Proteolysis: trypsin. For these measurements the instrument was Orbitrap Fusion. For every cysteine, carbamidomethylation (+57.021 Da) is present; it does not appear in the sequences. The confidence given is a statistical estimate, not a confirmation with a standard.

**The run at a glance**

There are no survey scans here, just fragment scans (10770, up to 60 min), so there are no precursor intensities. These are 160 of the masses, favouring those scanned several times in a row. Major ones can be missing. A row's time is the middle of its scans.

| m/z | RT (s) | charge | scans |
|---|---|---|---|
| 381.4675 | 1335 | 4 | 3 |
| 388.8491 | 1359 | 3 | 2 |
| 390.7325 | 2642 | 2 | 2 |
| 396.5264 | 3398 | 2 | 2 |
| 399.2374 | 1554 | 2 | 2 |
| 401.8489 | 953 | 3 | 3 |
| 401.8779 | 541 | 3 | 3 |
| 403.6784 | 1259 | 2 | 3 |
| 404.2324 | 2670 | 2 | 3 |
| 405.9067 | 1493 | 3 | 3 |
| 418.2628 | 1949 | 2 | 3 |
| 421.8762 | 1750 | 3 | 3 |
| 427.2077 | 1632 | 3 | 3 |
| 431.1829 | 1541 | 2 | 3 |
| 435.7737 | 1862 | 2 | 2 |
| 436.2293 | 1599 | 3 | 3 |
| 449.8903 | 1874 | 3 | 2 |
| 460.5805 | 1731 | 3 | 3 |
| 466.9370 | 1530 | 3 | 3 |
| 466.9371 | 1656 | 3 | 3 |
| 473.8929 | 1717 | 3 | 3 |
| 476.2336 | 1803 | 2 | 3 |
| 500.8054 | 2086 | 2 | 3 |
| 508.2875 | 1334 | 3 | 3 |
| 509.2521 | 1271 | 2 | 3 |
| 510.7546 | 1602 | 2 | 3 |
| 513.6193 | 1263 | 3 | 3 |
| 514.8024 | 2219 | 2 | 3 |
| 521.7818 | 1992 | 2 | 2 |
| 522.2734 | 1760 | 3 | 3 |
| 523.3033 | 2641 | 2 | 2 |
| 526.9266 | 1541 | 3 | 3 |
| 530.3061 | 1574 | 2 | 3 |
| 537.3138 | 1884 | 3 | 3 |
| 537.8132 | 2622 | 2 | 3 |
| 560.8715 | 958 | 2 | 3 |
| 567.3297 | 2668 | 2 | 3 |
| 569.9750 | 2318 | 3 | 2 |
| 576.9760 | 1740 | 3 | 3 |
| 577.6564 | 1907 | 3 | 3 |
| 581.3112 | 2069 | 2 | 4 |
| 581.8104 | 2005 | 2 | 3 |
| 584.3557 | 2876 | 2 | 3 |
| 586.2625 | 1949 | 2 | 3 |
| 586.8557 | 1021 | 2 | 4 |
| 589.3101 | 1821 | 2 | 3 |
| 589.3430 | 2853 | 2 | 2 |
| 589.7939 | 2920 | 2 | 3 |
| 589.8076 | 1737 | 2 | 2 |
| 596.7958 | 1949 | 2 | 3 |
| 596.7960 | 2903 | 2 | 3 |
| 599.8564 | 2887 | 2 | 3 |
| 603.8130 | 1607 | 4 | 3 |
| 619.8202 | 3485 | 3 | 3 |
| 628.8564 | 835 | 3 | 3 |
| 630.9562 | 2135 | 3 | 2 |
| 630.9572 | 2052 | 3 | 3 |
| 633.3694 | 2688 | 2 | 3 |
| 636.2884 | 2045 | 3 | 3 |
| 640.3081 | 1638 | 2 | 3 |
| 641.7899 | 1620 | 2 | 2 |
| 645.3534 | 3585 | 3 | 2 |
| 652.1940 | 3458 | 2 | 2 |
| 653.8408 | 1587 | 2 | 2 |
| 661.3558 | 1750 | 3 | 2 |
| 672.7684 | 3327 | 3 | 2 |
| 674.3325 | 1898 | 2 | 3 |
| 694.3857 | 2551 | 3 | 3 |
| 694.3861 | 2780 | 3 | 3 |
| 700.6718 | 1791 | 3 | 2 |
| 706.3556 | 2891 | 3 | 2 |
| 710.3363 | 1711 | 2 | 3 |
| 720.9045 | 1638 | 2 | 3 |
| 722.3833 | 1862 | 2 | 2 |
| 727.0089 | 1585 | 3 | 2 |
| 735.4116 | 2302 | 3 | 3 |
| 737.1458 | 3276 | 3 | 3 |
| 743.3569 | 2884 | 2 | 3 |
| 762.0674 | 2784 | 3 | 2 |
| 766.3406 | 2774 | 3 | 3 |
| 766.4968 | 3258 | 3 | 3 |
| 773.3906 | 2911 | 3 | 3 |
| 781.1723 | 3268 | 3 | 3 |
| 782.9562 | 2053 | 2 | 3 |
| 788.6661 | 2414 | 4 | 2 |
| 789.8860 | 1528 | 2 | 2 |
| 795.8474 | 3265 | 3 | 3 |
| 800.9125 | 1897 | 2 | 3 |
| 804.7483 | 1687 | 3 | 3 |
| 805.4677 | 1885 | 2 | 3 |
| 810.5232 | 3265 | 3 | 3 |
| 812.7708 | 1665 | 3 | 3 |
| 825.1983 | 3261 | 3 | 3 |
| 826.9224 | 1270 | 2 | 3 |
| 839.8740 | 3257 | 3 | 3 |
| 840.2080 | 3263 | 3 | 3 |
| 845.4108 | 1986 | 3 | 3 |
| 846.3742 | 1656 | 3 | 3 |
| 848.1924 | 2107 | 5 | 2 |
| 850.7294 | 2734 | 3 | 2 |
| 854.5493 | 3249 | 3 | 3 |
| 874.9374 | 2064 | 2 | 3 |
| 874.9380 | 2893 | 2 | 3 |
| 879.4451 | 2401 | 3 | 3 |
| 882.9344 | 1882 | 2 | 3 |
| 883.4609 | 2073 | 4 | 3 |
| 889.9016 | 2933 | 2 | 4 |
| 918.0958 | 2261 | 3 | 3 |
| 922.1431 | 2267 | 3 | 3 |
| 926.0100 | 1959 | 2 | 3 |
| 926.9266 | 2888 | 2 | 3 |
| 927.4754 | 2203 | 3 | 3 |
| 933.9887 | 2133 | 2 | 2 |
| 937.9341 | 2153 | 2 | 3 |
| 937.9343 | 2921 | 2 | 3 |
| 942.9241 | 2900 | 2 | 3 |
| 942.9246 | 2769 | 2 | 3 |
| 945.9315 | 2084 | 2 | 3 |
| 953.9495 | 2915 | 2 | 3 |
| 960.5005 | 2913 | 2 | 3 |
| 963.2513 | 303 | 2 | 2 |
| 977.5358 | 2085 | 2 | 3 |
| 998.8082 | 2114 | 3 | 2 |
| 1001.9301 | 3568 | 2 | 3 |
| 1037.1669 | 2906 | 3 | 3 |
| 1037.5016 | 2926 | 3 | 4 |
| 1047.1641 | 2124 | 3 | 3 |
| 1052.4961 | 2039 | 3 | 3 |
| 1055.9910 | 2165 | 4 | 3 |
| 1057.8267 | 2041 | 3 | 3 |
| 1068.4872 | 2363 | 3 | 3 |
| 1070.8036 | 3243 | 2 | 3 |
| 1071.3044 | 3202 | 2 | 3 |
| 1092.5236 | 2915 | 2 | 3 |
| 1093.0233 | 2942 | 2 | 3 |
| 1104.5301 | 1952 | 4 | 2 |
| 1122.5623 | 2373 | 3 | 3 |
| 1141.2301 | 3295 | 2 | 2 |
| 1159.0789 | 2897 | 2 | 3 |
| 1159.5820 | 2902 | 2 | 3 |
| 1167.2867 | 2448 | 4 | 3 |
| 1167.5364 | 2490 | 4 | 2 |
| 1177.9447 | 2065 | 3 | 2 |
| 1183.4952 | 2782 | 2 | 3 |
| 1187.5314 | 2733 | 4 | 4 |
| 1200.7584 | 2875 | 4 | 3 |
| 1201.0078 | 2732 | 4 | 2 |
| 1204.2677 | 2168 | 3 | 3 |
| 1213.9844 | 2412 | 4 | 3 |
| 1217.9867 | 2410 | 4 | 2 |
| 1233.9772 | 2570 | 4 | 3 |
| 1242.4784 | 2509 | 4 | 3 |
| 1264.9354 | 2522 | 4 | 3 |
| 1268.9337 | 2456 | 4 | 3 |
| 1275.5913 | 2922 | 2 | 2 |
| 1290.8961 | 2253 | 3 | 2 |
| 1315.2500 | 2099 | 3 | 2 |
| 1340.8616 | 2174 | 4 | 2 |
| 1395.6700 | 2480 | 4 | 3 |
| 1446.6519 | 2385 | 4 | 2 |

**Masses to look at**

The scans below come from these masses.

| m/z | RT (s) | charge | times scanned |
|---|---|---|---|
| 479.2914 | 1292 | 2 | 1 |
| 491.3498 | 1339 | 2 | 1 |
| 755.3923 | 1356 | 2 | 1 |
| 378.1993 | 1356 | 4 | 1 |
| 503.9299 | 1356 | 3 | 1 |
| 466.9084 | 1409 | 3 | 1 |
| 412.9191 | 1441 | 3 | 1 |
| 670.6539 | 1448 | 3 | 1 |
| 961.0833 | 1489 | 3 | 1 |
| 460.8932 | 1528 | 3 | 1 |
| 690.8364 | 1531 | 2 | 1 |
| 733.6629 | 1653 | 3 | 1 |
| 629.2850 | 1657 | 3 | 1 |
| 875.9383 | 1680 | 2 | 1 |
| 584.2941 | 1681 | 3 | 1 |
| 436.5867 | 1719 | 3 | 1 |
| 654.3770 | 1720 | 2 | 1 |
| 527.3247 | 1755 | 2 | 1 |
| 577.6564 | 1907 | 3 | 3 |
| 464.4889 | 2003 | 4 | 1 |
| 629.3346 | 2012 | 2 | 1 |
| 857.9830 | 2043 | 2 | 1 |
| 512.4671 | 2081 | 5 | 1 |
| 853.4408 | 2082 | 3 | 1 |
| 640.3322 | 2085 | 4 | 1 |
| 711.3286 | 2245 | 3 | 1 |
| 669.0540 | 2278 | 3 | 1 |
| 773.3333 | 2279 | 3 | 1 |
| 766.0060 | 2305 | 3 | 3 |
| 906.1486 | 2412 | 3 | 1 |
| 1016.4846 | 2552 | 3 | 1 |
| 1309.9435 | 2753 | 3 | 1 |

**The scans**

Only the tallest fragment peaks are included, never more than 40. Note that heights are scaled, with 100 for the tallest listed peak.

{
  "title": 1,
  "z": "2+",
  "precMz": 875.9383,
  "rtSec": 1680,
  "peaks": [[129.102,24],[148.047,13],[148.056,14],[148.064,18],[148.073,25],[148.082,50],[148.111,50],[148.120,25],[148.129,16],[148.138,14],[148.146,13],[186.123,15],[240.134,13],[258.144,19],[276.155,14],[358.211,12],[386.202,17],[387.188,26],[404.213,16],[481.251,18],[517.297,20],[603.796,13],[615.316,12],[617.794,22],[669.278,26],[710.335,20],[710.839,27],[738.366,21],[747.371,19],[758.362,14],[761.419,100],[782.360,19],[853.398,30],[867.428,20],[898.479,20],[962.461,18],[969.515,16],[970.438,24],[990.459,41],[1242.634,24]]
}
Peak identities: 276.155 y(2) +EK, 404.213 y(3) +Q, 517.297 y(4) +I, 761.419 y(6) +PF, 898.479 y(7) +H, 969.515 y(8) +A, 1242.634 y(10) +CL, 747.371 y(12)++ +NH, 258.144 b(3) +ASV, 669.278 b(6) +NHC, 782.360 b(7) +L, 853.398 b(8) +A, 990.459 b(9) +H, 617.794 b(11)++ +PF, 738.366 b(13)++ +IQ, 129.102 y(1)-H2O, 386.202 y(3)-H2O, 387.188 y(3)-NH3, 240.134 b(3)-H2O, 962.461 a(9), 867.428 parent-NH3++, 358.211 int PFI, 615.316 int PFIQE
Putative peptide: ASVNHCLAHPFIQEK, very strong, 99%

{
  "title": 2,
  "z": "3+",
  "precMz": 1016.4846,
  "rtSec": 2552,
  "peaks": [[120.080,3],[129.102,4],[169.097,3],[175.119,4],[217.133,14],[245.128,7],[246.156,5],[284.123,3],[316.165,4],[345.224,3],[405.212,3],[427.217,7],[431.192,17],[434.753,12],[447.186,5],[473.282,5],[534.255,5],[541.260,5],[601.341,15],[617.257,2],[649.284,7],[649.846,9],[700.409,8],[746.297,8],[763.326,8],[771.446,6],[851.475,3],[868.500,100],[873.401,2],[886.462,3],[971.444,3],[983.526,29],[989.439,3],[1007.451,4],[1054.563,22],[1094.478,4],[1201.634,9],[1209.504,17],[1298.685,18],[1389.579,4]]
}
Peak identities: 175.119 y(1) +R, 246.156 y(2) +A, 345.224 y(3) +V, 473.282 y(4) +Q, 601.341 y(5) +Q, 700.409 y(6) +V, 771.446 y(7) +A, 868.500 y(8) +P, 434.753 y(8)++, 983.526 y(9) +D, 1054.563 y(10) +A, 1201.634 y(11) +F, 1298.685 y(12) +P, 649.846 y(12)++, 405.212 b(3) +(+42.01)-SKF, 534.255 b(4) +E, 649.284 b(5) +D, 763.326 b(6) +N, 1007.451 b(8) +PF, 1094.478 b(9) +S, 1209.504 b(10) +D, 851.475 y(8)-NH3, 746.297 b(6)-NH3, 989.439 b(8)-H2O, 169.097 int PA, 217.133 int PF-CO, 245.128 int PF, 284.123 int ADP, 316.165 int PFA, 427.217 int DPTI, 431.192 int PFAD, 447.186 int PFSD, 541.260 int PTIDN, 120.080 immonium F
Putative peptide: (+42.01)-SKFEDNPFSDPTIDNPFADPAVQQVAR, very strong, 98%

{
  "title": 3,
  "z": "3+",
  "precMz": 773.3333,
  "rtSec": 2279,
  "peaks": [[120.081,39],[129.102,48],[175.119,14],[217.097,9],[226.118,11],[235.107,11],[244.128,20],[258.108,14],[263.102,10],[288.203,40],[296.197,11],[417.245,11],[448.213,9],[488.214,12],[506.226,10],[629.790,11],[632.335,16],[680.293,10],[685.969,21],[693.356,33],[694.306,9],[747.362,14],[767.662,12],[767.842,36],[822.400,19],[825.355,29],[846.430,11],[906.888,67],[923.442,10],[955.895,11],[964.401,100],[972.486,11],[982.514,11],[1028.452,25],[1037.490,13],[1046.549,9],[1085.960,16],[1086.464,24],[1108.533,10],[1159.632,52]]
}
Peak identities: 175.119 y(1) +R, 288.203 y(2) +L, 417.245 y(3) +E, 693.356 y(5) +FE, 822.400 y(6) +E, 923.442 y(7) +T, 1037.490 y(8) +N, 1108.533 y(9) +A, 694.306 y(11)++ +E(+21.98)Q, 767.842 y(12)++ +F, 825.355 y(13)++ +D, 906.888 y(14)++ +Y, 964.401 y(15)++ +D, 1028.452 y(16)++ +K, 685.969 y(16)+++, 1085.960 y(17)++ +D, 263.102 b(2) +FD, 506.226 b(4) +KD, 955.895 y(15)-NH3++, 488.214 b(4)-H2O, 235.107 a(2), 767.662 parent-NH3+++, 244.128 int DK, 120.081 immonium F, 1086.464 y(17)++ iso1
Putative peptide: FDKDYDFEQANTEFEELR + a sodium ion in place of a proton (+21.982 Da) (site open), strong, 90%

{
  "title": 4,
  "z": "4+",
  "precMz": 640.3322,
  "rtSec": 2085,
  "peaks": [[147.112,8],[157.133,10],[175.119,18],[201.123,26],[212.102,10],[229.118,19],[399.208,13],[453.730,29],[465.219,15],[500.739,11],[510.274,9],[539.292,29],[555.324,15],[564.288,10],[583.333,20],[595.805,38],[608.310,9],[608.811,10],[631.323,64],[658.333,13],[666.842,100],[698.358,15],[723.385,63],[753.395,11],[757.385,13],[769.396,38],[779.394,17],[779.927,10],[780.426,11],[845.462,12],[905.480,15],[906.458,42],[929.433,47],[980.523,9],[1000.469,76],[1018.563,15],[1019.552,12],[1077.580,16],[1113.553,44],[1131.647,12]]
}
Peak identities: 175.119 y(1) +R, 399.208 y(3) +SH, 583.333 y(5) +AL, 698.358 y(6) +D, 769.396 y(7) +A, 906.458 y(8) +H, 453.730 y(8)++, 510.274 y(9)++ +L, 595.805 y(11)++ +GN, 631.323 y(12)++ +A, 666.842 y(13)++ +A, 723.385 y(14)++ +L, 779.927 y(15)++ +L, 555.324 b(5), 757.385 b(7) +SD, 929.433 b(9) +GD, 465.219 b(9)++, 1000.469 b(10) +A, 500.739 b(10)++, 1113.553 b(11) +L, 658.333 y(13)-NH3++, 201.123 int LS, 229.118 int DL, 780.426 y(15)++ iso1
Putative peptide: VRDLASDGDALLAAGNLHADALSHR, very strong, 99%

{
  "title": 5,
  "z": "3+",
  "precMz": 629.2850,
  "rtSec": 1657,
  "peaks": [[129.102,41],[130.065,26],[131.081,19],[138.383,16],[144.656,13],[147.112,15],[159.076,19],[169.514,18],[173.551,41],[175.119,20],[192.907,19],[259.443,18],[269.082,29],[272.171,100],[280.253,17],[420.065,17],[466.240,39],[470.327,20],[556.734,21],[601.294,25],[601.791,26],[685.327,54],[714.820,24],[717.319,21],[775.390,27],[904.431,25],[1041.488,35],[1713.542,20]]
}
Peak identities: 147.112 y(1) +K, 775.390 y(6), 904.431 y(7) +E, 1041.488 y(8) +H, 714.820 y(11)++ +CNI, 159.076 b(2) +AS, 129.102 y(1)-H2O, 131.081 a(2)
Putative peptide: ASNNACNIHEWHGTFK, strong, 90%

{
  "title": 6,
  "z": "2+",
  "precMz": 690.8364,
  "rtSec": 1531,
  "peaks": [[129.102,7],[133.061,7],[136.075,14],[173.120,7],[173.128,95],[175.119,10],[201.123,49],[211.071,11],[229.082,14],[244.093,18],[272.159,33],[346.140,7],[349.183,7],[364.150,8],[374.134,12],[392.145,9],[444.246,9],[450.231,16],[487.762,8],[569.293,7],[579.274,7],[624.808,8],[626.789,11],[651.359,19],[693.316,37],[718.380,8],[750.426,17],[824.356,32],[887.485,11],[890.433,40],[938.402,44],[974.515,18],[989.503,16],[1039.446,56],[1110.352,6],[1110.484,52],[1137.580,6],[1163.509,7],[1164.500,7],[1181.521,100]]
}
Peak identities: 651.359 y(5), 750.426 y(6) +V, 887.485 y(7) +H, 444.246 y(7)++, 974.515 y(8) +S, 487.762 y(8)++, 1137.580 y(9) +Y, 569.293 y(9)++, 244.093 b(2) +DQ, 129.102 y(1)-H2O, 624.808 y(10)-NH3++, 136.075 immonium Y
Putative peptide: DQYSHVFSNRK, very strong, 99%
Probably mixed in: TVAATNMNETSSR (2+, m/z 691.32): 175.119 y(1), 201.123 b(2), 272.159 b(3), 349.183 y(3), 450.231 y(4), 579.274 y(5), 693.316 y(6), 824.356 y(7), 938.402 y(8), 1039.446 y(9), 1110.484 y(10), 1181.521 y(11)

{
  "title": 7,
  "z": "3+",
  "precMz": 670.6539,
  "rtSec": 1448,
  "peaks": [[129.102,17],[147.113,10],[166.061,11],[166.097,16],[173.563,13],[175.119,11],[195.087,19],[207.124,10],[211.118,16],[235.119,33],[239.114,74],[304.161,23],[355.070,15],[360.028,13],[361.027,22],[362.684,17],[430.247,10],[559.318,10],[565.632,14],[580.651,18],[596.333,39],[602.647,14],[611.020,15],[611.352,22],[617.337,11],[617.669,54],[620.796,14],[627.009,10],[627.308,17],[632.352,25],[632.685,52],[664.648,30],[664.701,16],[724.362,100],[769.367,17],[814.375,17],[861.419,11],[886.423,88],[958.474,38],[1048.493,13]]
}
Peak identities: 175.119 y(1) +R, 304.161 y(2) +E, 627.308 y(5) +PPE, 724.362 y(6) +P, 362.684 y(6)++, 861.419 y(7) +H, 958.474 y(8) +P, 769.367 y(13)++, 886.423 y(15)++ +PH, 239.114 b(2) +HT, 211.118 a(2), 664.648 parent-H2O+++, 207.124 int PH-CO, 235.119 int PH
Putative peptide: HTPHAYHAHPHPPPEER, very strong, 99%

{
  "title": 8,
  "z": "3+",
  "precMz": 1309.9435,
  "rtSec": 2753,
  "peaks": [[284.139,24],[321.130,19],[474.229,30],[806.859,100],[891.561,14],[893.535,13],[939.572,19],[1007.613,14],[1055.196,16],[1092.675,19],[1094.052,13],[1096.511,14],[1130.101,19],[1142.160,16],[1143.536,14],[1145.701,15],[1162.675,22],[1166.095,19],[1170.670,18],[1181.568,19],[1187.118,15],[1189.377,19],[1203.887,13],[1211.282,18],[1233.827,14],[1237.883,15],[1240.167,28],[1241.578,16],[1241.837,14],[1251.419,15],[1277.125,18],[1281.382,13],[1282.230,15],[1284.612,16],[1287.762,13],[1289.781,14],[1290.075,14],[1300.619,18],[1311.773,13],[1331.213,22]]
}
Peak identities: none
Putative peptide: none found

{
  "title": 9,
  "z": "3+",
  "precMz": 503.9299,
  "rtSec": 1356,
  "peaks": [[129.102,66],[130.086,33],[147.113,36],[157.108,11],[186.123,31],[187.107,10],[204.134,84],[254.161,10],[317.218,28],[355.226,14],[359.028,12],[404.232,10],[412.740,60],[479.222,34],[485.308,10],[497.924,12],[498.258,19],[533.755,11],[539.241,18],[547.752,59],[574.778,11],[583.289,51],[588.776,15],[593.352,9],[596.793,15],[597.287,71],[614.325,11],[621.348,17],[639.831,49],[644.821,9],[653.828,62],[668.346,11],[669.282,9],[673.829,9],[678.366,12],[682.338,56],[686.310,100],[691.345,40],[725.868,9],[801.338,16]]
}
Peak identities: 147.113 y(1) +K, 204.134 y(2) +G, 317.218 y(3) +L, 355.226 y(6)++ +RHV, 412.740 y(7)++ +D, 254.161 b(2) +RP, 686.310 b(6), 801.338 b(7) +D, 479.222 b(8)++ +R, 547.752 b(9)++ +H, 597.287 b(10)++ +V, 653.828 b(11)++ +L, 682.338 b(12)++ +G, 129.102 y(1)-H2O, 130.086 y(1)-NH3, 186.123 y(2)-H2O, 187.107 y(2)-NH3, 404.232 y(7)-NH3++, 669.282 b(6)-NH3, 539.241 b(9)-NH3++, 588.776 b(10)-NH3++, 644.821 b(11)-H2O++, 673.829 b(12)-NH3++, 497.924 parent-H2O+++, 498.258 parent-NH3+++
Putative peptide: RPETSDDRHVLGK, very strong, 99%

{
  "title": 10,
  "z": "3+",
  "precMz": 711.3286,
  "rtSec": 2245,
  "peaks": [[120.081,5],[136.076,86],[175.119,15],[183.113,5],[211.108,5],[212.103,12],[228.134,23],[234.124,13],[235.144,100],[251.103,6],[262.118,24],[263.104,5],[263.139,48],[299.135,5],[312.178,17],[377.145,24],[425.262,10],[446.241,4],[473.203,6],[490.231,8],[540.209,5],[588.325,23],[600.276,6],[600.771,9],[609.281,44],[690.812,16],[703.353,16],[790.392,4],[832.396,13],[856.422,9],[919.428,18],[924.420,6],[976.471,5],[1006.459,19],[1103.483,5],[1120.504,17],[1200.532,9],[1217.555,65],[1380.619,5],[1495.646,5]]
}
Peak identities: 175.119 y(1) +R, 312.178 y(2) +H, 425.262 y(3) +I, 588.325 y(4) +Y, 703.353 y(5) +D, 832.396 y(6) +E, 919.428 y(7) +S, 1006.459 y(8) +S, 1120.504 y(9) +N, 1217.555 y(10) +P, 609.281 y(10)++, 1380.619 y(11) +Y, 690.812 y(11)++, 1495.646 y(12) +D, 263.139 b(2) +YV, 1103.483 y(9)-NH3, 1200.532 y(10)-NH3, 600.276 y(10)-H2O++, 600.771 y(10)-NH3++, 235.144 a(2), 212.103 int PN, 228.134 int IN, 234.124 int NF-CO, 262.118 int NF, 263.104 int FD, 299.135 int PNS, 377.145 int NFD, 490.231 int INFD, 540.209 int NFDY, 120.081 immonium F, 136.076 immonium Y
Putative peptide: YVINFDYPNSSEDYIHR, very strong, 99%

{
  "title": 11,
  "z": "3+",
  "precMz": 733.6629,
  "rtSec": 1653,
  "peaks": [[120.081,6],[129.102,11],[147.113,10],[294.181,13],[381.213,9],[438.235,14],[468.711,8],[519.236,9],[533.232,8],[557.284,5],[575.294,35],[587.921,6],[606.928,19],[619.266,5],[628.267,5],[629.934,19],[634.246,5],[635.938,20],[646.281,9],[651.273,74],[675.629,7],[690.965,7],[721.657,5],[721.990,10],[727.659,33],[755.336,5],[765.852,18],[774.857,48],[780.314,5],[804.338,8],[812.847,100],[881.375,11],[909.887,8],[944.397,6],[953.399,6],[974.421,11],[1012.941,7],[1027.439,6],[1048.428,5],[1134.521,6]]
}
Peak identities: none
Putative peptide: none found

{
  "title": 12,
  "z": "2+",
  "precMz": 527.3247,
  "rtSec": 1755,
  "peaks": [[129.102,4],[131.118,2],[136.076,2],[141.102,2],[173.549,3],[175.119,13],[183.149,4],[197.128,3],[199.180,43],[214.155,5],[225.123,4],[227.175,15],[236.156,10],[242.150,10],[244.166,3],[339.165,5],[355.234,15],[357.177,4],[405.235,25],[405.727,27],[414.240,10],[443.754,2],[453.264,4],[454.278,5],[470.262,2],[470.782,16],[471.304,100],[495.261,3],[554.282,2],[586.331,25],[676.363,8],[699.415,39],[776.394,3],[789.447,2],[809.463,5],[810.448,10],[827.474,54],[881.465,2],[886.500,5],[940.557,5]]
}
Peak identities: 175.119 y(1) +R, 471.304 y(4) +PAK, 236.156 y(4)++, 586.331 y(5) +D, 699.415 y(6) +L, 827.474 y(7) +Q, 414.240 y(7)++, 940.557 y(8) +L, 470.782 y(8)++, 227.175 b(2) +LL, 355.234 b(3) +Q, 454.278 y(4)-NH3, 809.463 y(7)-H2O, 810.448 y(7)-NH3, 405.235 y(7)-H2O++, 405.727 y(7)-NH3++, 199.180 a(2), 214.155 int LQ-CO, 242.150 int LQ, 357.177 int QLD, 470.262 int LQLD
Putative peptide: LLQLDPAKR, very strong, 99%

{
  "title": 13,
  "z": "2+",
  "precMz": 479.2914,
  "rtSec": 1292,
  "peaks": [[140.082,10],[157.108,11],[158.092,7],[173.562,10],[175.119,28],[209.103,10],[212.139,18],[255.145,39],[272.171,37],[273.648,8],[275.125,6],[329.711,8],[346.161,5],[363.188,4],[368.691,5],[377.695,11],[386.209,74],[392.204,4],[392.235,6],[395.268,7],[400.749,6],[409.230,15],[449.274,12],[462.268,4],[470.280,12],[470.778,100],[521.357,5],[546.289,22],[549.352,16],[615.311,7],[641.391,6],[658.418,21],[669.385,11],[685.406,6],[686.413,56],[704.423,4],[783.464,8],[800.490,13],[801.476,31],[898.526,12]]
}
Peak identities: 175.119 y(1) +R, 272.171 y(2) +P, 409.230 y(3) +H, 546.289 y(4) +H, 273.648 y(4)++, 549.352 b(5), 686.413 b(6) +H, 783.464 b(7) +P, 392.235 b(7)++, 157.108 y(1)-H2O, 158.092 y(1)-NH3, 255.145 y(2)-NH3, 392.204 y(3)-NH3, 395.268 b(4)-NH3, 669.385 b(6)-NH3, 521.357 a(5), 658.418 a(6), 470.778 parent-NH3++, 275.125 int HH
Putative peptide: ILGKHHPR, weak, 50%

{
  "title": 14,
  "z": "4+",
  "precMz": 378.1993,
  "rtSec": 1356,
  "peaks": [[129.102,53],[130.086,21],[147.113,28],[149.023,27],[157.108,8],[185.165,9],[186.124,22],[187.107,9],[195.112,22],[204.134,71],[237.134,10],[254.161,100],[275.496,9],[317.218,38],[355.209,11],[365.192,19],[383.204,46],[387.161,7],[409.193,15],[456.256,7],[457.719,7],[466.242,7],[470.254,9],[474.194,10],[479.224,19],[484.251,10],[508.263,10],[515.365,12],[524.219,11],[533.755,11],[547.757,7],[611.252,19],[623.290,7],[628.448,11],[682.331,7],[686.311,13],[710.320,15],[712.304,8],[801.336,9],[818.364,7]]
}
Same neutral mass as scan 9, at another charge and at about the same time. Shared peaks include scan 9's b(2), b(6), b(7), b(8)++, b(9)++, y(1), y(2) and y(3).
Peak identities: 147.113 y(1) +K, 204.134 y(2) +G, 317.218 y(3) +L, 275.496 y(7)+++, 470.254 y(8)++ +D, 254.161 b(2) +RP, 383.204 b(3) +E, 484.251 b(4) +T, 686.311 b(6) +SD, 801.336 b(7) +D, 479.224 b(8)++ +R, 547.757 b(9)++ +H, 129.102 y(1)-H2O, 130.086 y(1)-NH3, 186.124 y(2)-H2O, 187.107 y(2)-NH3, 237.134 b(2)-NH3, 365.192 b(3)-H2O, 466.242 b(4)-H2O, 355.209 a(3), 456.256 a(4), 387.161 int DDR, 409.193 int DRH, 474.194 int SDDR, 508.263 int DRHV, 524.219 int DDRH
Putative peptide: RPETSDDRHVLGK, very strong, 99%

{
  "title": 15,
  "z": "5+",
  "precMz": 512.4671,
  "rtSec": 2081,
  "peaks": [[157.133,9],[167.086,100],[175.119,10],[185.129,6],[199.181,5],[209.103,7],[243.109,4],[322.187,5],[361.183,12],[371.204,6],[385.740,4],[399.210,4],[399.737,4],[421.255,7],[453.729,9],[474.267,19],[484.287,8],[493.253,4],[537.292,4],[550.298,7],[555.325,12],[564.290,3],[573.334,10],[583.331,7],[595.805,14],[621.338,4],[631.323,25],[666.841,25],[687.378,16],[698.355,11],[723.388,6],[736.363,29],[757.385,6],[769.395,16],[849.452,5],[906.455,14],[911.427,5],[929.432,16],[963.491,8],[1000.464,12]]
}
Same neutral mass as scan 4, in a different charge state and at about the same time. The peaks in common include that scan's y(6), y(7), y(8), y(8)++, y(11)++, y(12)++, y(13)++ and y(14)++.
Peak identities: 175.119 y(1) +R, 399.210 y(3) +SH, 583.331 y(5) +AL, 698.355 y(6) +D, 769.395 y(7) +A, 906.455 y(8) +H, 453.729 y(8)++, 595.805 y(11)++ +GNL, 631.323 y(12)++ +A, 666.841 y(13)++ +A, 723.388 y(14)++ +L, 371.204 b(3) +VRD, 484.287 b(4) +L, 555.325 b(5) +A, 757.385 b(7) +SD, 929.432 b(9) +GD, 1000.464 b(10) +A, 911.427 b(9)-H2O, 157.133 int LA-CO, 185.129 int LA, 209.103 int HA, 243.109 int AGN, 322.187 int LHA
Putative peptide: VRDLASDGDALLAAGNLHADALSHR, very strong, 99%

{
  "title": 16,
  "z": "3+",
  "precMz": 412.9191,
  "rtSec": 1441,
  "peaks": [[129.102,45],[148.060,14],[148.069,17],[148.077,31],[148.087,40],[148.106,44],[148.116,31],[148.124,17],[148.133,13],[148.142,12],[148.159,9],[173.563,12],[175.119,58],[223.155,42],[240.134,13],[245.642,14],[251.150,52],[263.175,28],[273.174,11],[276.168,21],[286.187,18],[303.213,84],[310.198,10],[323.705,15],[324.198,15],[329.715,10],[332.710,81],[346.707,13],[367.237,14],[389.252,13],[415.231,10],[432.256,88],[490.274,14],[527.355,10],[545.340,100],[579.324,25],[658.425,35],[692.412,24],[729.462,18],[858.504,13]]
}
Peak identities: 175.119 y(1) +R, 303.213 y(2) +K, 432.256 y(3) +E, 545.340 y(4) +I, 273.174 y(4)++, 658.425 y(5) +L, 329.715 y(5)++, 729.462 y(6) +A, 858.504 y(7) +E, 251.150 b(2) +HL, 579.324 b(5) +KEA, 692.412 b(6) +L, 346.707 b(6)++, 286.187 y(2)-NH3, 415.231 y(3)-NH3, 490.274 b(4)-H2O, 245.642 b(4)-H2O++, 223.155 a(2)
Putative peptide: HLKEALIEKR, very strong, 99%

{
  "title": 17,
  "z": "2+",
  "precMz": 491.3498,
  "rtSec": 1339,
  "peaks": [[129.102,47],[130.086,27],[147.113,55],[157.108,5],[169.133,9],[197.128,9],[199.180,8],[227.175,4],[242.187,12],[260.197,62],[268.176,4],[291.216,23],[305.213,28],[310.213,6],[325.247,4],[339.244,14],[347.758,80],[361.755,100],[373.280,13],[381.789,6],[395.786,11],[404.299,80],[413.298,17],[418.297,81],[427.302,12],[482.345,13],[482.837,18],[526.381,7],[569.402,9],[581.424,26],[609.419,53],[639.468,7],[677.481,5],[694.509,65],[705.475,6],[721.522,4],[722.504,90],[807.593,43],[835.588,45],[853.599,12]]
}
Peak identities: 147.113 y(1) +K, 260.197 y(2) +L, 373.280 y(3) +I, 569.402 y(5) +PV, 413.298 b(3) +RKK, 609.419 b(5) +PV, 305.213 b(5)++, 722.504 b(6) +I, 361.755 b(6)++, 835.588 b(7) +L, 418.297 b(7)++, 129.102 y(1)-H2O, 130.086 y(1)-NH3, 242.187 y(2)-H2O, 268.176 b(2)-NH3, 705.475 b(6)-NH3, 581.424 a(5), 694.509 a(6), 807.593 a(7), 482.345 parent-H2O++, 482.837 parent-NH3++, 169.133 int PV-CO, 197.128 int PV, 199.180 int IL-CO, 227.175 int IL, 310.213 int PVI
Putative peptide: RKKPVILK, strong, 95%

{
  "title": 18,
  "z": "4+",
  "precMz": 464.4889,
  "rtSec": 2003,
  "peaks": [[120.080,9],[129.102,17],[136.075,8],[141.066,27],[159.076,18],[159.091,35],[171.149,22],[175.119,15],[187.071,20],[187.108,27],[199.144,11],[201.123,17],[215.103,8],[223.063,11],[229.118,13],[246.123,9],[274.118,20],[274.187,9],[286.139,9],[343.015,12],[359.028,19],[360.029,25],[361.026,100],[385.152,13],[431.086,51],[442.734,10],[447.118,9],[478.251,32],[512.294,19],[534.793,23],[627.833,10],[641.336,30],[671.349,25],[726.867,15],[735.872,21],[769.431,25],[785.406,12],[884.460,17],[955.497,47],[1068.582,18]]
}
Peak identities: 175.119 y(1) +R, 274.187 y(2) +V, 512.294 y(4) +TH, 641.336 y(5) +E, 769.431 y(6) +K, 884.460 y(7) +D, 442.734 y(7)++, 955.497 y(8) +A, 478.251 y(8)++, 1068.582 y(9) +I, 534.793 y(9)++, 627.833 y(10)++ +W, 671.349 y(11)++ +S, 735.872 y(12)++ +E, 785.406 y(13)++ +V, 187.071 b(2) +AD, 286.139 b(3) +V, 726.867 y(12)-H2O++, 159.076 a(2), 171.149 int VV-CO, 187.108 int DV-CO, 199.144 int VV, 201.123 int VE-CO, 215.103 int DV, 229.118 int VE, 246.123 int SW-CO, 274.118 int SW, 159.091 immonium W
Putative peptide: ADVVESWIADKETHVR, very strong, 99%

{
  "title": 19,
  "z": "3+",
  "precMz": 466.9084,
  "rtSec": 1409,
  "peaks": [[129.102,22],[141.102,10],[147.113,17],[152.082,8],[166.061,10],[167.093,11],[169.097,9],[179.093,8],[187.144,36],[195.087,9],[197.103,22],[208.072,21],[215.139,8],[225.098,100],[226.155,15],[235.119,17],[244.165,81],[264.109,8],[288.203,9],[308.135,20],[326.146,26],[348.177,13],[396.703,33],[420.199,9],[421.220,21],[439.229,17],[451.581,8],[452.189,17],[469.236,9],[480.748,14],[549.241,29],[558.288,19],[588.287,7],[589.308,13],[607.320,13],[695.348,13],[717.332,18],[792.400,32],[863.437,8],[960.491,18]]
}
Peak identities: 147.113 y(1) +K, 244.165 y(2) +P, 558.288 y(5) +NAE, 695.348 y(6) +H, 348.177 y(6)++, 792.400 y(7) +P, 396.703 y(7)++, 863.437 y(8) +A, 960.491 y(9) +P, 480.748 y(9)++, 225.098 b(2) +SH, 326.146 b(3) +T, 439.229 b(4) +L, 607.320 b(6) +PA, 421.220 b(8)++ +PH, 129.102 y(1)-H2O, 226.155 y(2)-H2O, 308.135 b(3)-H2O, 589.308 b(6)-H2O, 469.236 b(9)-H2O++, 197.103 a(2), 141.102 int PA-CO, 169.097 int PA, 187.144 int TL-CO, 215.139 int TL, 235.119 int PH, 420.199 int APHN, 452.189 int HNAE, 549.241 int PHNAE, 588.287 int PAPHNA
Putative peptide: SHTLPAPHNAEPK, very strong, 99%

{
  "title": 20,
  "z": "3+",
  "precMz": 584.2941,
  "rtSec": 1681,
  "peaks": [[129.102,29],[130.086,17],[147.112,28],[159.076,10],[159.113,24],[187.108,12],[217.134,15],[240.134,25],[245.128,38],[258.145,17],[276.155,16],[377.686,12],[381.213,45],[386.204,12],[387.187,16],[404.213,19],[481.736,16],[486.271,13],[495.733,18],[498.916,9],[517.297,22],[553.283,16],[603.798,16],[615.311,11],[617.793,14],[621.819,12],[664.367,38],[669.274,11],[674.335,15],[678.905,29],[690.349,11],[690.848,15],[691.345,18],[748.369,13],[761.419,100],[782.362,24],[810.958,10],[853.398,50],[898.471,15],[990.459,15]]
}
The same neutral mass as scan 1, at another charge and at about the same time. Shared peaks include that scan's b(8), b(9), b(11)++, y(2), y(3), y(4), y(6) and y(7).
Peak identities: 147.112 y(1) +K, 276.155 y(2) +E, 404.213 y(3) +Q, 517.297 y(4) +I, 664.367 y(5) +F, 761.419 y(6) +P, 381.213 y(6)++, 898.471 y(7) +H, 621.819 y(10)++ +CLA, 690.349 y(11)++ +H, 159.076 b(2) +AS, 258.145 b(3) +V, 669.274 b(6) +NHC, 782.362 b(7) +L, 853.398 b(8) +A, 990.459 b(9) +H, 495.733 b(9)++, 617.793 b(11)++ +PF, 674.335 b(12)++ +I, 129.102 y(1)-H2O, 130.086 y(1)-NH3, 386.204 y(3)-H2O, 387.187 y(3)-NH3, 240.134 b(3)-H2O, 159.113 int SV-CO, 187.108 int SV, 217.134 int PF-CO, 245.128 int PF, 486.271 int PFIQ, 615.311 int PFIQE, 690.848 y(11)++ iso1, 691.345 y(11)++ iso2
Putative peptide: ASVNHCLAHPFIQEK, very strong, 99%

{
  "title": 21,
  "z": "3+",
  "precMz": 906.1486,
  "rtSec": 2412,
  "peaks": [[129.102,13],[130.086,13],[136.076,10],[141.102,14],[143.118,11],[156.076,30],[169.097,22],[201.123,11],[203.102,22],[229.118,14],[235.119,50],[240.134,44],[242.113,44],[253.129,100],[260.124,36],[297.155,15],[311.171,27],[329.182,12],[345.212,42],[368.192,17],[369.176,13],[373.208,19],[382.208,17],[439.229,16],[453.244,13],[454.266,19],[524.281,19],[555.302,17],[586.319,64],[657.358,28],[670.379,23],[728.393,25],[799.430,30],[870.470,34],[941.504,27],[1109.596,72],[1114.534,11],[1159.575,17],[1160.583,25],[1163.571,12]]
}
Peak identities: 586.319 y(6), 657.358 y(7) +A, 329.182 y(7)++, 728.393 y(8) +A, 799.430 y(9) +A, 870.470 y(10) +A, 941.504 y(11) +A, 1109.596 y(13) +PA, 555.302 y(13)++, 229.118 b(2) +DL, 670.379 b(6), 129.102 y(1)-H2O, 130.086 y(1)-NH3, 201.123 a(2), 240.134 int AAP, 297.155 int GAAP, 311.171 int AAPA, 368.192 int PAAGA, 369.176 int PAAE, 382.208 int PAAAA, 439.229 int PAAGAA, 453.244 int PAAAAA
Putative peptide: DLITNIGSGVGAAPAAGAAPAAAAAAPAAEAK, strong, 90%

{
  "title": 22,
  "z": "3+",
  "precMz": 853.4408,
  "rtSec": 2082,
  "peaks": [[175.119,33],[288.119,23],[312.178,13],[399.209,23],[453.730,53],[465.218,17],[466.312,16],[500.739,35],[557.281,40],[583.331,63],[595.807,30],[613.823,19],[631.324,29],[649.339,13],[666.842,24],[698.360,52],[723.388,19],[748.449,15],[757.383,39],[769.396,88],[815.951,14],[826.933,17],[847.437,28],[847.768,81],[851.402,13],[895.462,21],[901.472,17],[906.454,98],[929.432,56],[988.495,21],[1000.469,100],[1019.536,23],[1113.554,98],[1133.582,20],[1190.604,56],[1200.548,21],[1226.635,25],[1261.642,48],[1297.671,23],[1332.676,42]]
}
The same neutral mass as scan 4, at another charge and at about the same time. Recurring here: scan 4's y(6), y(7), y(8), y(8)++, y(11)++, y(12)++, y(13)++ and y(14)++.
Peak identities: 175.119 y(1) +R, 312.178 y(2) +H, 399.209 y(3) +S, 583.331 y(5) +AL, 698.360 y(6) +D, 769.396 y(7) +A, 906.454 y(8) +H, 453.730 y(8)++, 1019.536 y(9) +L, 1133.582 y(10) +N, 1190.604 y(11) +G, 595.807 y(11)++, 1261.642 y(12) +A, 631.324 y(12)++, 1332.676 y(13) +A, 666.842 y(13)++, 723.388 y(14)++ +L, 901.472 y(18)++, 757.383 b(7), 929.432 b(9) +GD, 465.218 b(9)++, 1000.469 b(10) +A, 500.739 b(10)++, 1113.554 b(11) +L, 557.281 b(11)++, 1226.635 b(12) +L, 613.823 b(12)++, 1297.671 b(13) +A, 649.339 b(13)++, 826.933 b(17)++, 895.462 b(18)++ +H, 988.495 b(20)++ +AD, 847.437 parent-H2O+++, 847.768 parent-NH3+++
Putative peptide: VRDLASDGDALLAAGNLHADALSHR, very strong, 99%

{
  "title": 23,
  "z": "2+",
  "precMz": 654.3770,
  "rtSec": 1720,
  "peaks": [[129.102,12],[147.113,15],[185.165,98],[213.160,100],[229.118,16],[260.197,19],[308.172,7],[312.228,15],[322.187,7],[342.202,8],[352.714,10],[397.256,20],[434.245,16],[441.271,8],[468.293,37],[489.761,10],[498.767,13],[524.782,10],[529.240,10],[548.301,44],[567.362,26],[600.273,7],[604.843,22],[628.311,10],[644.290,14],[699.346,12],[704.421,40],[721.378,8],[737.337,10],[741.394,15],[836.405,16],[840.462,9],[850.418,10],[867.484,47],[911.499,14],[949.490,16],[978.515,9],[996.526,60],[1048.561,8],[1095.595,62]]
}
Peak identities: 147.113 y(1) +K, 260.197 y(2) +L, 397.256 y(3) +H, 468.293 y(4) +A, 567.362 y(5) +V, 704.421 y(6) +H, 352.714 y(6)++, 867.484 y(7) +Y, 434.245 y(7)++, 996.526 y(8) +E, 498.767 y(8)++, 1095.595 y(9) +V, 548.301 y(9)++, 604.843 y(10)++ +L, 213.160 b(2) +VL, 312.228 b(3) +V, 441.271 b(4) +E, 741.394 b(6) +YH, 840.462 b(7) +V, 911.499 b(8) +A, 1048.561 b(9) +H, 524.782 b(9)++, 129.102 y(1)-H2O, 978.515 y(8)-H2O, 489.761 y(8)-H2O++, 185.165 a(2), 229.118 int VE, 308.172 int HVA, 322.187 int AHL, 342.202 int LVE, 529.240 int VEYH
Putative peptide: VLVEYHVAHLK, very strong, 99%

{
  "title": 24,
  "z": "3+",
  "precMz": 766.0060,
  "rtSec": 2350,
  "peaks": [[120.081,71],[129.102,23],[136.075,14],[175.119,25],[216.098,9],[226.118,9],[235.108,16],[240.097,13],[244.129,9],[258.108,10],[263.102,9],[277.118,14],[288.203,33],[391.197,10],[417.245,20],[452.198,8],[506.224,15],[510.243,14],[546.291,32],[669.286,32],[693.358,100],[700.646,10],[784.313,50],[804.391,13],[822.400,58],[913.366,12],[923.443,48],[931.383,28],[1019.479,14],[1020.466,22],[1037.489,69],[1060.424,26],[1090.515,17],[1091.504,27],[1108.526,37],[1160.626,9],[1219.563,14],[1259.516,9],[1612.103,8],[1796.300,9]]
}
Relative to scan 3, the neutral mass is about 21.98 Da lighter. Shared peaks include scan 3's y(1), y(2), y(3), y(5), y(6), y(7), y(8) and y(9).
Peak identities: 175.119 y(1) +R, 288.203 y(2) +L, 417.245 y(3) +E, 546.291 y(4) +E, 693.358 y(5) +F, 822.400 y(6) +E, 923.443 y(7) +T, 1037.489 y(8) +N, 1108.526 y(9) +A, 263.102 b(2) +FD, 391.197 b(3) +K, 506.224 b(4) +D, 669.286 b(5) +Y, 784.313 b(6) +D, 931.383 b(7) +F, 1060.424 b(8) +E, 1259.516 b(10) +QA, 804.391 y(6)-H2O, 1019.479 y(8)-H2O, 1020.466 y(8)-NH3, 510.243 y(8)-H2O++, 1090.515 y(9)-H2O, 1091.504 y(9)-NH3, 1219.563 y(10)-NH3, 913.366 b(7)-H2O, 235.108 a(2), 216.098 int NT, 240.097 int EQ-H2O, 244.129 int DK, 258.108 int EQ, 277.118 int FE, 120.081 immonium F, 136.075 immonium Y
Putative peptide: FDKDYDFEQANTEFEELR, very strong, 99%

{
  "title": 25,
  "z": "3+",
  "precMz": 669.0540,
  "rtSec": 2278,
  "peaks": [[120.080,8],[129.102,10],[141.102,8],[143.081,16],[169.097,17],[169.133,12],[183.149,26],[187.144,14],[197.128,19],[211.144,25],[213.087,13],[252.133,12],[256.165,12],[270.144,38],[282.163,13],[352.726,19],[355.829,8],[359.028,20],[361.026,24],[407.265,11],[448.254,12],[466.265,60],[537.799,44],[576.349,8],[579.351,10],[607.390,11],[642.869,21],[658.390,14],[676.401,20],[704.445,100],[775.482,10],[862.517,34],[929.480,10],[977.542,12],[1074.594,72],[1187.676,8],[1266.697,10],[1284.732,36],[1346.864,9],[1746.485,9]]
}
Peak identities: 187.144 y(3)++ +LLK, 607.390 y(5) +PH, 704.445 y(6) +P, 352.726 y(6)++, 775.482 y(7) +A, 862.517 y(8) +S, 977.542 y(9) +D, 1074.594 y(10) +P, 537.799 y(10)++, 1187.676 y(11) +L, 1284.732 y(12) +P, 642.869 y(12)++, 143.081 b(2) +AA, 256.165 b(3) +L, 129.102 y(1)-H2O, 141.102 int PA-CO, 169.097 int PA, 169.133 int PV-CO, 183.149 int LP-CO, 197.128 int PV, 211.144 int LP, 213.087 int PD, 252.133 int PAT-H2O, 270.144 int PAT, 407.265 int PVPL, 466.265 int PATPV
Putative peptide: AALPATPVPLPDSAPPHLLK, very strong, 99%

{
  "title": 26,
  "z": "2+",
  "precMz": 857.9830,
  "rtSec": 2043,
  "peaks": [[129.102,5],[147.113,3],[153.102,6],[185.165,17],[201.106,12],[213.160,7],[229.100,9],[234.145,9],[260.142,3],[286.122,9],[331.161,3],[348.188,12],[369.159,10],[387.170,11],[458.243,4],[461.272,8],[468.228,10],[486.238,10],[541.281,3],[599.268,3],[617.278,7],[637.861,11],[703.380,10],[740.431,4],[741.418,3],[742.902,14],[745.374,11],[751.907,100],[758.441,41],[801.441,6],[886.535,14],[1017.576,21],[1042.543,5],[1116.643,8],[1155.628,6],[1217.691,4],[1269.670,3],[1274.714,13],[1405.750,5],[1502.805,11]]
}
Peak identities: 147.113 y(1) +K, 234.145 y(2) +S, 348.188 y(3) +N, 461.272 y(4) +I, 758.441 y(7) +PSI, 886.535 y(8) +K, 1017.576 y(9) +M, 1116.643 y(10) +V, 1217.691 y(11) +T, 1274.714 y(12) +G, 637.861 y(12)++, 1405.750 y(13) +M, 703.380 y(13)++, 1502.805 y(14) +P, 751.907 y(14)++, 801.441 y(15)++ +V, 213.160 b(2) +IV, 741.418 b(14)++, 129.102 y(1)-H2O, 331.161 y(3)-NH3, 740.431 y(7)-H2O, 742.902 y(14)-H2O++, 185.165 a(2), 201.106 int PM-CO, 229.100 int PM, 260.142 int MK, 286.122 int PMG, 387.170 int PMGT, 486.238 int PMGTV, 617.278 int PMGTVM
Putative peptide: IVPMGTVMKPSIINSK, very strong, 99%

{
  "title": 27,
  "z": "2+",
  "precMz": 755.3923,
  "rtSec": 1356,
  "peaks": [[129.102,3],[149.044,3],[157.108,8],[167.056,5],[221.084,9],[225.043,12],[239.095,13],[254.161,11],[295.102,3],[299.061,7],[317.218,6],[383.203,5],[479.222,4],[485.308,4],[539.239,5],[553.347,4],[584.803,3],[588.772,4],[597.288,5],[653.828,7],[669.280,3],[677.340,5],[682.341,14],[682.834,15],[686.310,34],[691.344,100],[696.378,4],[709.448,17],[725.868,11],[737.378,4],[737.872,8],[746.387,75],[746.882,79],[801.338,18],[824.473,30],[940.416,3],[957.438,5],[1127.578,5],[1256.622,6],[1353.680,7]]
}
Same neutral mass as scan 14, in a different charge state and at about the same time. Recurring here: that scan's b(2), b(3), b(6), b(7), b(8)++ and y(3).
Peak identities: 317.218 y(3) +LGK, 553.347 y(5) +HV, 709.448 y(6) +R, 824.473 y(7) +D, 1127.578 y(10) +TSD, 1256.622 y(11) +E, 1353.680 y(12) +P, 677.340 y(12)++, 254.161 b(2) +RP, 383.203 b(3) +E, 686.310 b(6) +TSD, 801.338 b(7) +D, 957.438 b(8) +R, 479.222 b(8)++, 597.288 b(10)++ +HV, 653.828 b(11)++ +L, 682.341 b(12)++ +G, 129.102 y(1)-H2O, 669.280 b(6)-NH3, 940.416 b(8)-NH3, 539.239 b(9)-NH3++, 588.772 b(10)-NH3++, 746.387 parent-H2O++, 746.882 parent-NH3++
Putative peptide: RPETSDDRHVLGK, very strong, 99%

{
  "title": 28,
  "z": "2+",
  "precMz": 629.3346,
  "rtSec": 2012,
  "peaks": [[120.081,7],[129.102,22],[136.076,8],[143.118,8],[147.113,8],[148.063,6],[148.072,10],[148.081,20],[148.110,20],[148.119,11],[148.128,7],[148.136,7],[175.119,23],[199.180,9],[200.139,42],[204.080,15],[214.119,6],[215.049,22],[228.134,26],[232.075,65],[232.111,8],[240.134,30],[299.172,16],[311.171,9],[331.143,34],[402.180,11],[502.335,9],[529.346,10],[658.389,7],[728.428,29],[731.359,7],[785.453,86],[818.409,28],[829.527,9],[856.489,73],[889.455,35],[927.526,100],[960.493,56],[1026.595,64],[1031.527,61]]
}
Peak identities: none
Putative peptide: unassigned

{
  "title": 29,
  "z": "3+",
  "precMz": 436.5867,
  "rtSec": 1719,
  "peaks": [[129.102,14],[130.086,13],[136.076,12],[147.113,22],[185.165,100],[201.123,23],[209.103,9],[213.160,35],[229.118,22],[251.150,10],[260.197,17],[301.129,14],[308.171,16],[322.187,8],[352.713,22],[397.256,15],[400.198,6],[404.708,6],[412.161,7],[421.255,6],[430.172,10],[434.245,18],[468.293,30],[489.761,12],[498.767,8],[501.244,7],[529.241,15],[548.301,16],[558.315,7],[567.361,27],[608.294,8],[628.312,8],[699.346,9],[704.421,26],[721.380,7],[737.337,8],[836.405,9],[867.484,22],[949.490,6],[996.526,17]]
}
Same neutral mass as scan 23, in a different charge state and at about the same time. Shared peaks include that scan's y(5), y(6), y(6)++, y(7), y(7)++, y(8), y(8)++ and y(9)++.
Peak identities: 147.113 y(1) +K, 260.197 y(2) +L, 397.256 y(3) +H, 468.293 y(4) +A, 567.361 y(5) +V, 704.421 y(6) +H, 352.713 y(6)++, 867.484 y(7) +Y, 434.245 y(7)++, 996.526 y(8) +E, 498.767 y(8)++, 548.301 y(9)++ +V, 213.160 b(2) +VL, 129.102 y(1)-H2O, 130.086 y(1)-NH3, 489.761 y(8)-H2O++, 185.165 a(2), 201.123 int VE-CO, 209.103 int AH, 229.118 int VE, 251.150 int HL, 301.129 int YH, 308.171 int HVA, 322.187 int AHL, 400.198 int YHV, 412.161 int EYH-H2O, 421.255 int VAHL, 430.172 int EYH, 529.241 int VEYH, 136.076 immonium Y
Putative peptide: VLVEYHVAHLK, very strong, 99%

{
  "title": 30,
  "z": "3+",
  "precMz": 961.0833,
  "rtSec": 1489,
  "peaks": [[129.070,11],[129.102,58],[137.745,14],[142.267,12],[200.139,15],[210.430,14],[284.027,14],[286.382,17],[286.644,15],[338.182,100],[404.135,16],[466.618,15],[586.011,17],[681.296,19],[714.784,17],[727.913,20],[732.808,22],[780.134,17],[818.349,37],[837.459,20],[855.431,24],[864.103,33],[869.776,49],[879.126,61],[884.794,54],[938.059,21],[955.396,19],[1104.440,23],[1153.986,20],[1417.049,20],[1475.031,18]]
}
Peak identities: 338.182 y(2) +YR, 681.296 y(5) +NND, 818.349 y(6) +H, 1104.440 y(9) +NGD, 1153.986 y(20)++, 200.139 b(2) +AK, 732.808 b(14)++
Putative peptide: AKSNSSYSNEHGSDVTLNGDHNNDYR, strong, 90%

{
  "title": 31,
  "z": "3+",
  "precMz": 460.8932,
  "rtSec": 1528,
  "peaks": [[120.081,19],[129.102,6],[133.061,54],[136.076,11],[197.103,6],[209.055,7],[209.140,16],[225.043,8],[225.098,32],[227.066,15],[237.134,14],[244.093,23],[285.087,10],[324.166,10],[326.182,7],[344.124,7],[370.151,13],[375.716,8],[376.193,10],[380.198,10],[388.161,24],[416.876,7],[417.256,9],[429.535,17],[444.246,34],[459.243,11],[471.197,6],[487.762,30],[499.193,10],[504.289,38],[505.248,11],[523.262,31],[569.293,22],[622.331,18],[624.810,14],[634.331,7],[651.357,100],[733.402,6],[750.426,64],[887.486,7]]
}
The same neutral mass as scan 6, at another charge and at about the same time. The peaks in common include scan 6's b(2), y(5), y(6), y(7), y(7)++, y(8)++ and y(9)++.
Peak identities: 417.256 y(3) +NRK, 504.289 y(4) +S, 651.357 y(5) +F, 326.182 y(5)++, 750.426 y(6) +V, 375.716 y(6)++, 887.486 y(7) +H, 444.246 y(7)++, 487.762 y(8)++ +S, 569.293 y(9)++ +Y, 244.093 b(2) +DQ, 129.102 y(1)-H2O, 634.331 y(5)-NH3, 733.402 y(6)-NH3, 624.810 y(10)-NH3++, 227.066 b(2)-NH3, 197.103 int SH-CO, 209.140 int HV-CO, 225.098 int SH, 237.134 int HV, 324.166 int SHV, 370.151 int YSH-H2O, 388.161 int YSH, 505.248 int FSNR, 120.081 immonium F, 136.076 immonium Y
Putative peptide: DQYSHVFSNRK, very strong, 99%

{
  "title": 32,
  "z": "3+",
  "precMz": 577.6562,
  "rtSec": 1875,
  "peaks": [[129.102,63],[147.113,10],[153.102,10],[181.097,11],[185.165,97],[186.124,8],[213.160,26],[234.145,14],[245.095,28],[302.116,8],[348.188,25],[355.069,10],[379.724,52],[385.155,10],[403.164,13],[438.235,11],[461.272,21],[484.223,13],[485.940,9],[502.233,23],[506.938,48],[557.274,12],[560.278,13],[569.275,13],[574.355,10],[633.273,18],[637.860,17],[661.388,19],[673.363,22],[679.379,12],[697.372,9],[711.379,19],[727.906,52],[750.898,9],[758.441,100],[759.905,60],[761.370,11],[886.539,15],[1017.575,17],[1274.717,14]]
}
Against scan 26, the neutral mass is about 16.00 Da heavier. The peaks in common include scan 26's y(2), y(3), y(4), y(7), y(8), y(9), y(12) and y(12)++. Moved by the same mass, divided by the ion's charge: scan 26's y(13)++ to 711.379, y(14)++ to 759.905.
Peak identities: 147.113 y(1) +K, 234.145 y(2) +S, 348.188 y(3) +N, 461.272 y(4) +I, 574.355 y(5) +I, 661.388 y(6) +S, 758.441 y(7) +P, 379.724 y(7)++, 886.539 y(8) +K, 1017.575 y(9) +M, 1274.717 y(12) +GTV, 637.860 y(12)++, 711.379 y(13)++ +M(+15.99), 759.905 y(14)++ +P, 506.938 y(14)+++, 213.160 b(2) +IV, 129.102 y(1)-H2O, 679.379 y(13)-CH4SO++, 727.906 y(14)-CH4SO++, 750.898 y(14)-H2O++, 185.165 a(2), 245.095 int PM(+15.99), 302.116 int PM(+15.99)G, 403.164 int PM(+15.99)GT, 502.233 int PM(+15.99)GTV, 633.273 int PM(+15.99)GTVM
Putative peptide: IVPM(+15.99)GTVMKPSIINSK, very strong, 99%

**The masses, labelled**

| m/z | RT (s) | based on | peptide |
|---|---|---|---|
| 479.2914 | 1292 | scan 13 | ILGKHHPR (only a guess) |
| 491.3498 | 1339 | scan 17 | RKKPVILK |
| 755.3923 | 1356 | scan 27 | RPETSDDRHVLGK |
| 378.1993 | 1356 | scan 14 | RPETSDDRHVLGK |
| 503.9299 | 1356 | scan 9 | RPETSDDRHVLGK |
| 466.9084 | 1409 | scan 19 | SHTLPAPHNAEPK |
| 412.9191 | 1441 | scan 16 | HLKEALIEKR |
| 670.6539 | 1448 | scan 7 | HTPHAYHAHPHPPPEER |
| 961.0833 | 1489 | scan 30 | AKSNSSYSNEHGSDVTLNGDHNNDYR |
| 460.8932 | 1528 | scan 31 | DQYSHVFSNRK |
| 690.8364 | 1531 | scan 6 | DQYSHVFSNRK |
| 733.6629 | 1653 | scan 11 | not assigned |
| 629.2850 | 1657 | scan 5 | ASNNACNIHEWHGTFK |
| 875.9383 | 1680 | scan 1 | ASVNHCLAHPFIQEK |
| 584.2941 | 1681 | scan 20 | ASVNHCLAHPFIQEK |
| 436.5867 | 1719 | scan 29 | VLVEYHVAHLK |
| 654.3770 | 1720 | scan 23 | VLVEYHVAHLK |
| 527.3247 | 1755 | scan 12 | LLQLDPAKR |
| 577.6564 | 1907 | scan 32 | IVPM(+15.99)GTVMKPSIINSK |
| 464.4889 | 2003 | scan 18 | ADVVESWIADKETHVR |
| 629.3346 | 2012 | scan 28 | not assigned |
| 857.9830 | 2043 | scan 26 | IVPMGTVMKPSIINSK |
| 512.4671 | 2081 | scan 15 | VRDLASDGDALLAAGNLHADALSHR |
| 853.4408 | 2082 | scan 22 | VRDLASDGDALLAAGNLHADALSHR |
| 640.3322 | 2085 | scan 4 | VRDLASDGDALLAAGNLHADALSHR |
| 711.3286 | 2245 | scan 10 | YVINFDYPNSSEDYIHR |
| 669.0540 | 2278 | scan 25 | AALPATPVPLPDSAPPHLLK |
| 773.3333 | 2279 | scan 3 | FDKDYDFEQANTEFEELR and a sodium ion in place of a proton (+21.982 Da), position not fixed by the fragments |
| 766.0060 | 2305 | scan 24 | FDKDYDFEQANTEFEELR |
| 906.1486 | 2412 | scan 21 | DLITNIGSGVGAAPAAGAAPAAAAAAPAAEAK |
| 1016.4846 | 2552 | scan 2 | (+42.01)-SKFEDNPFSDPTIDNPFADPAVQQVAR |
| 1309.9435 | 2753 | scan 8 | not assigned |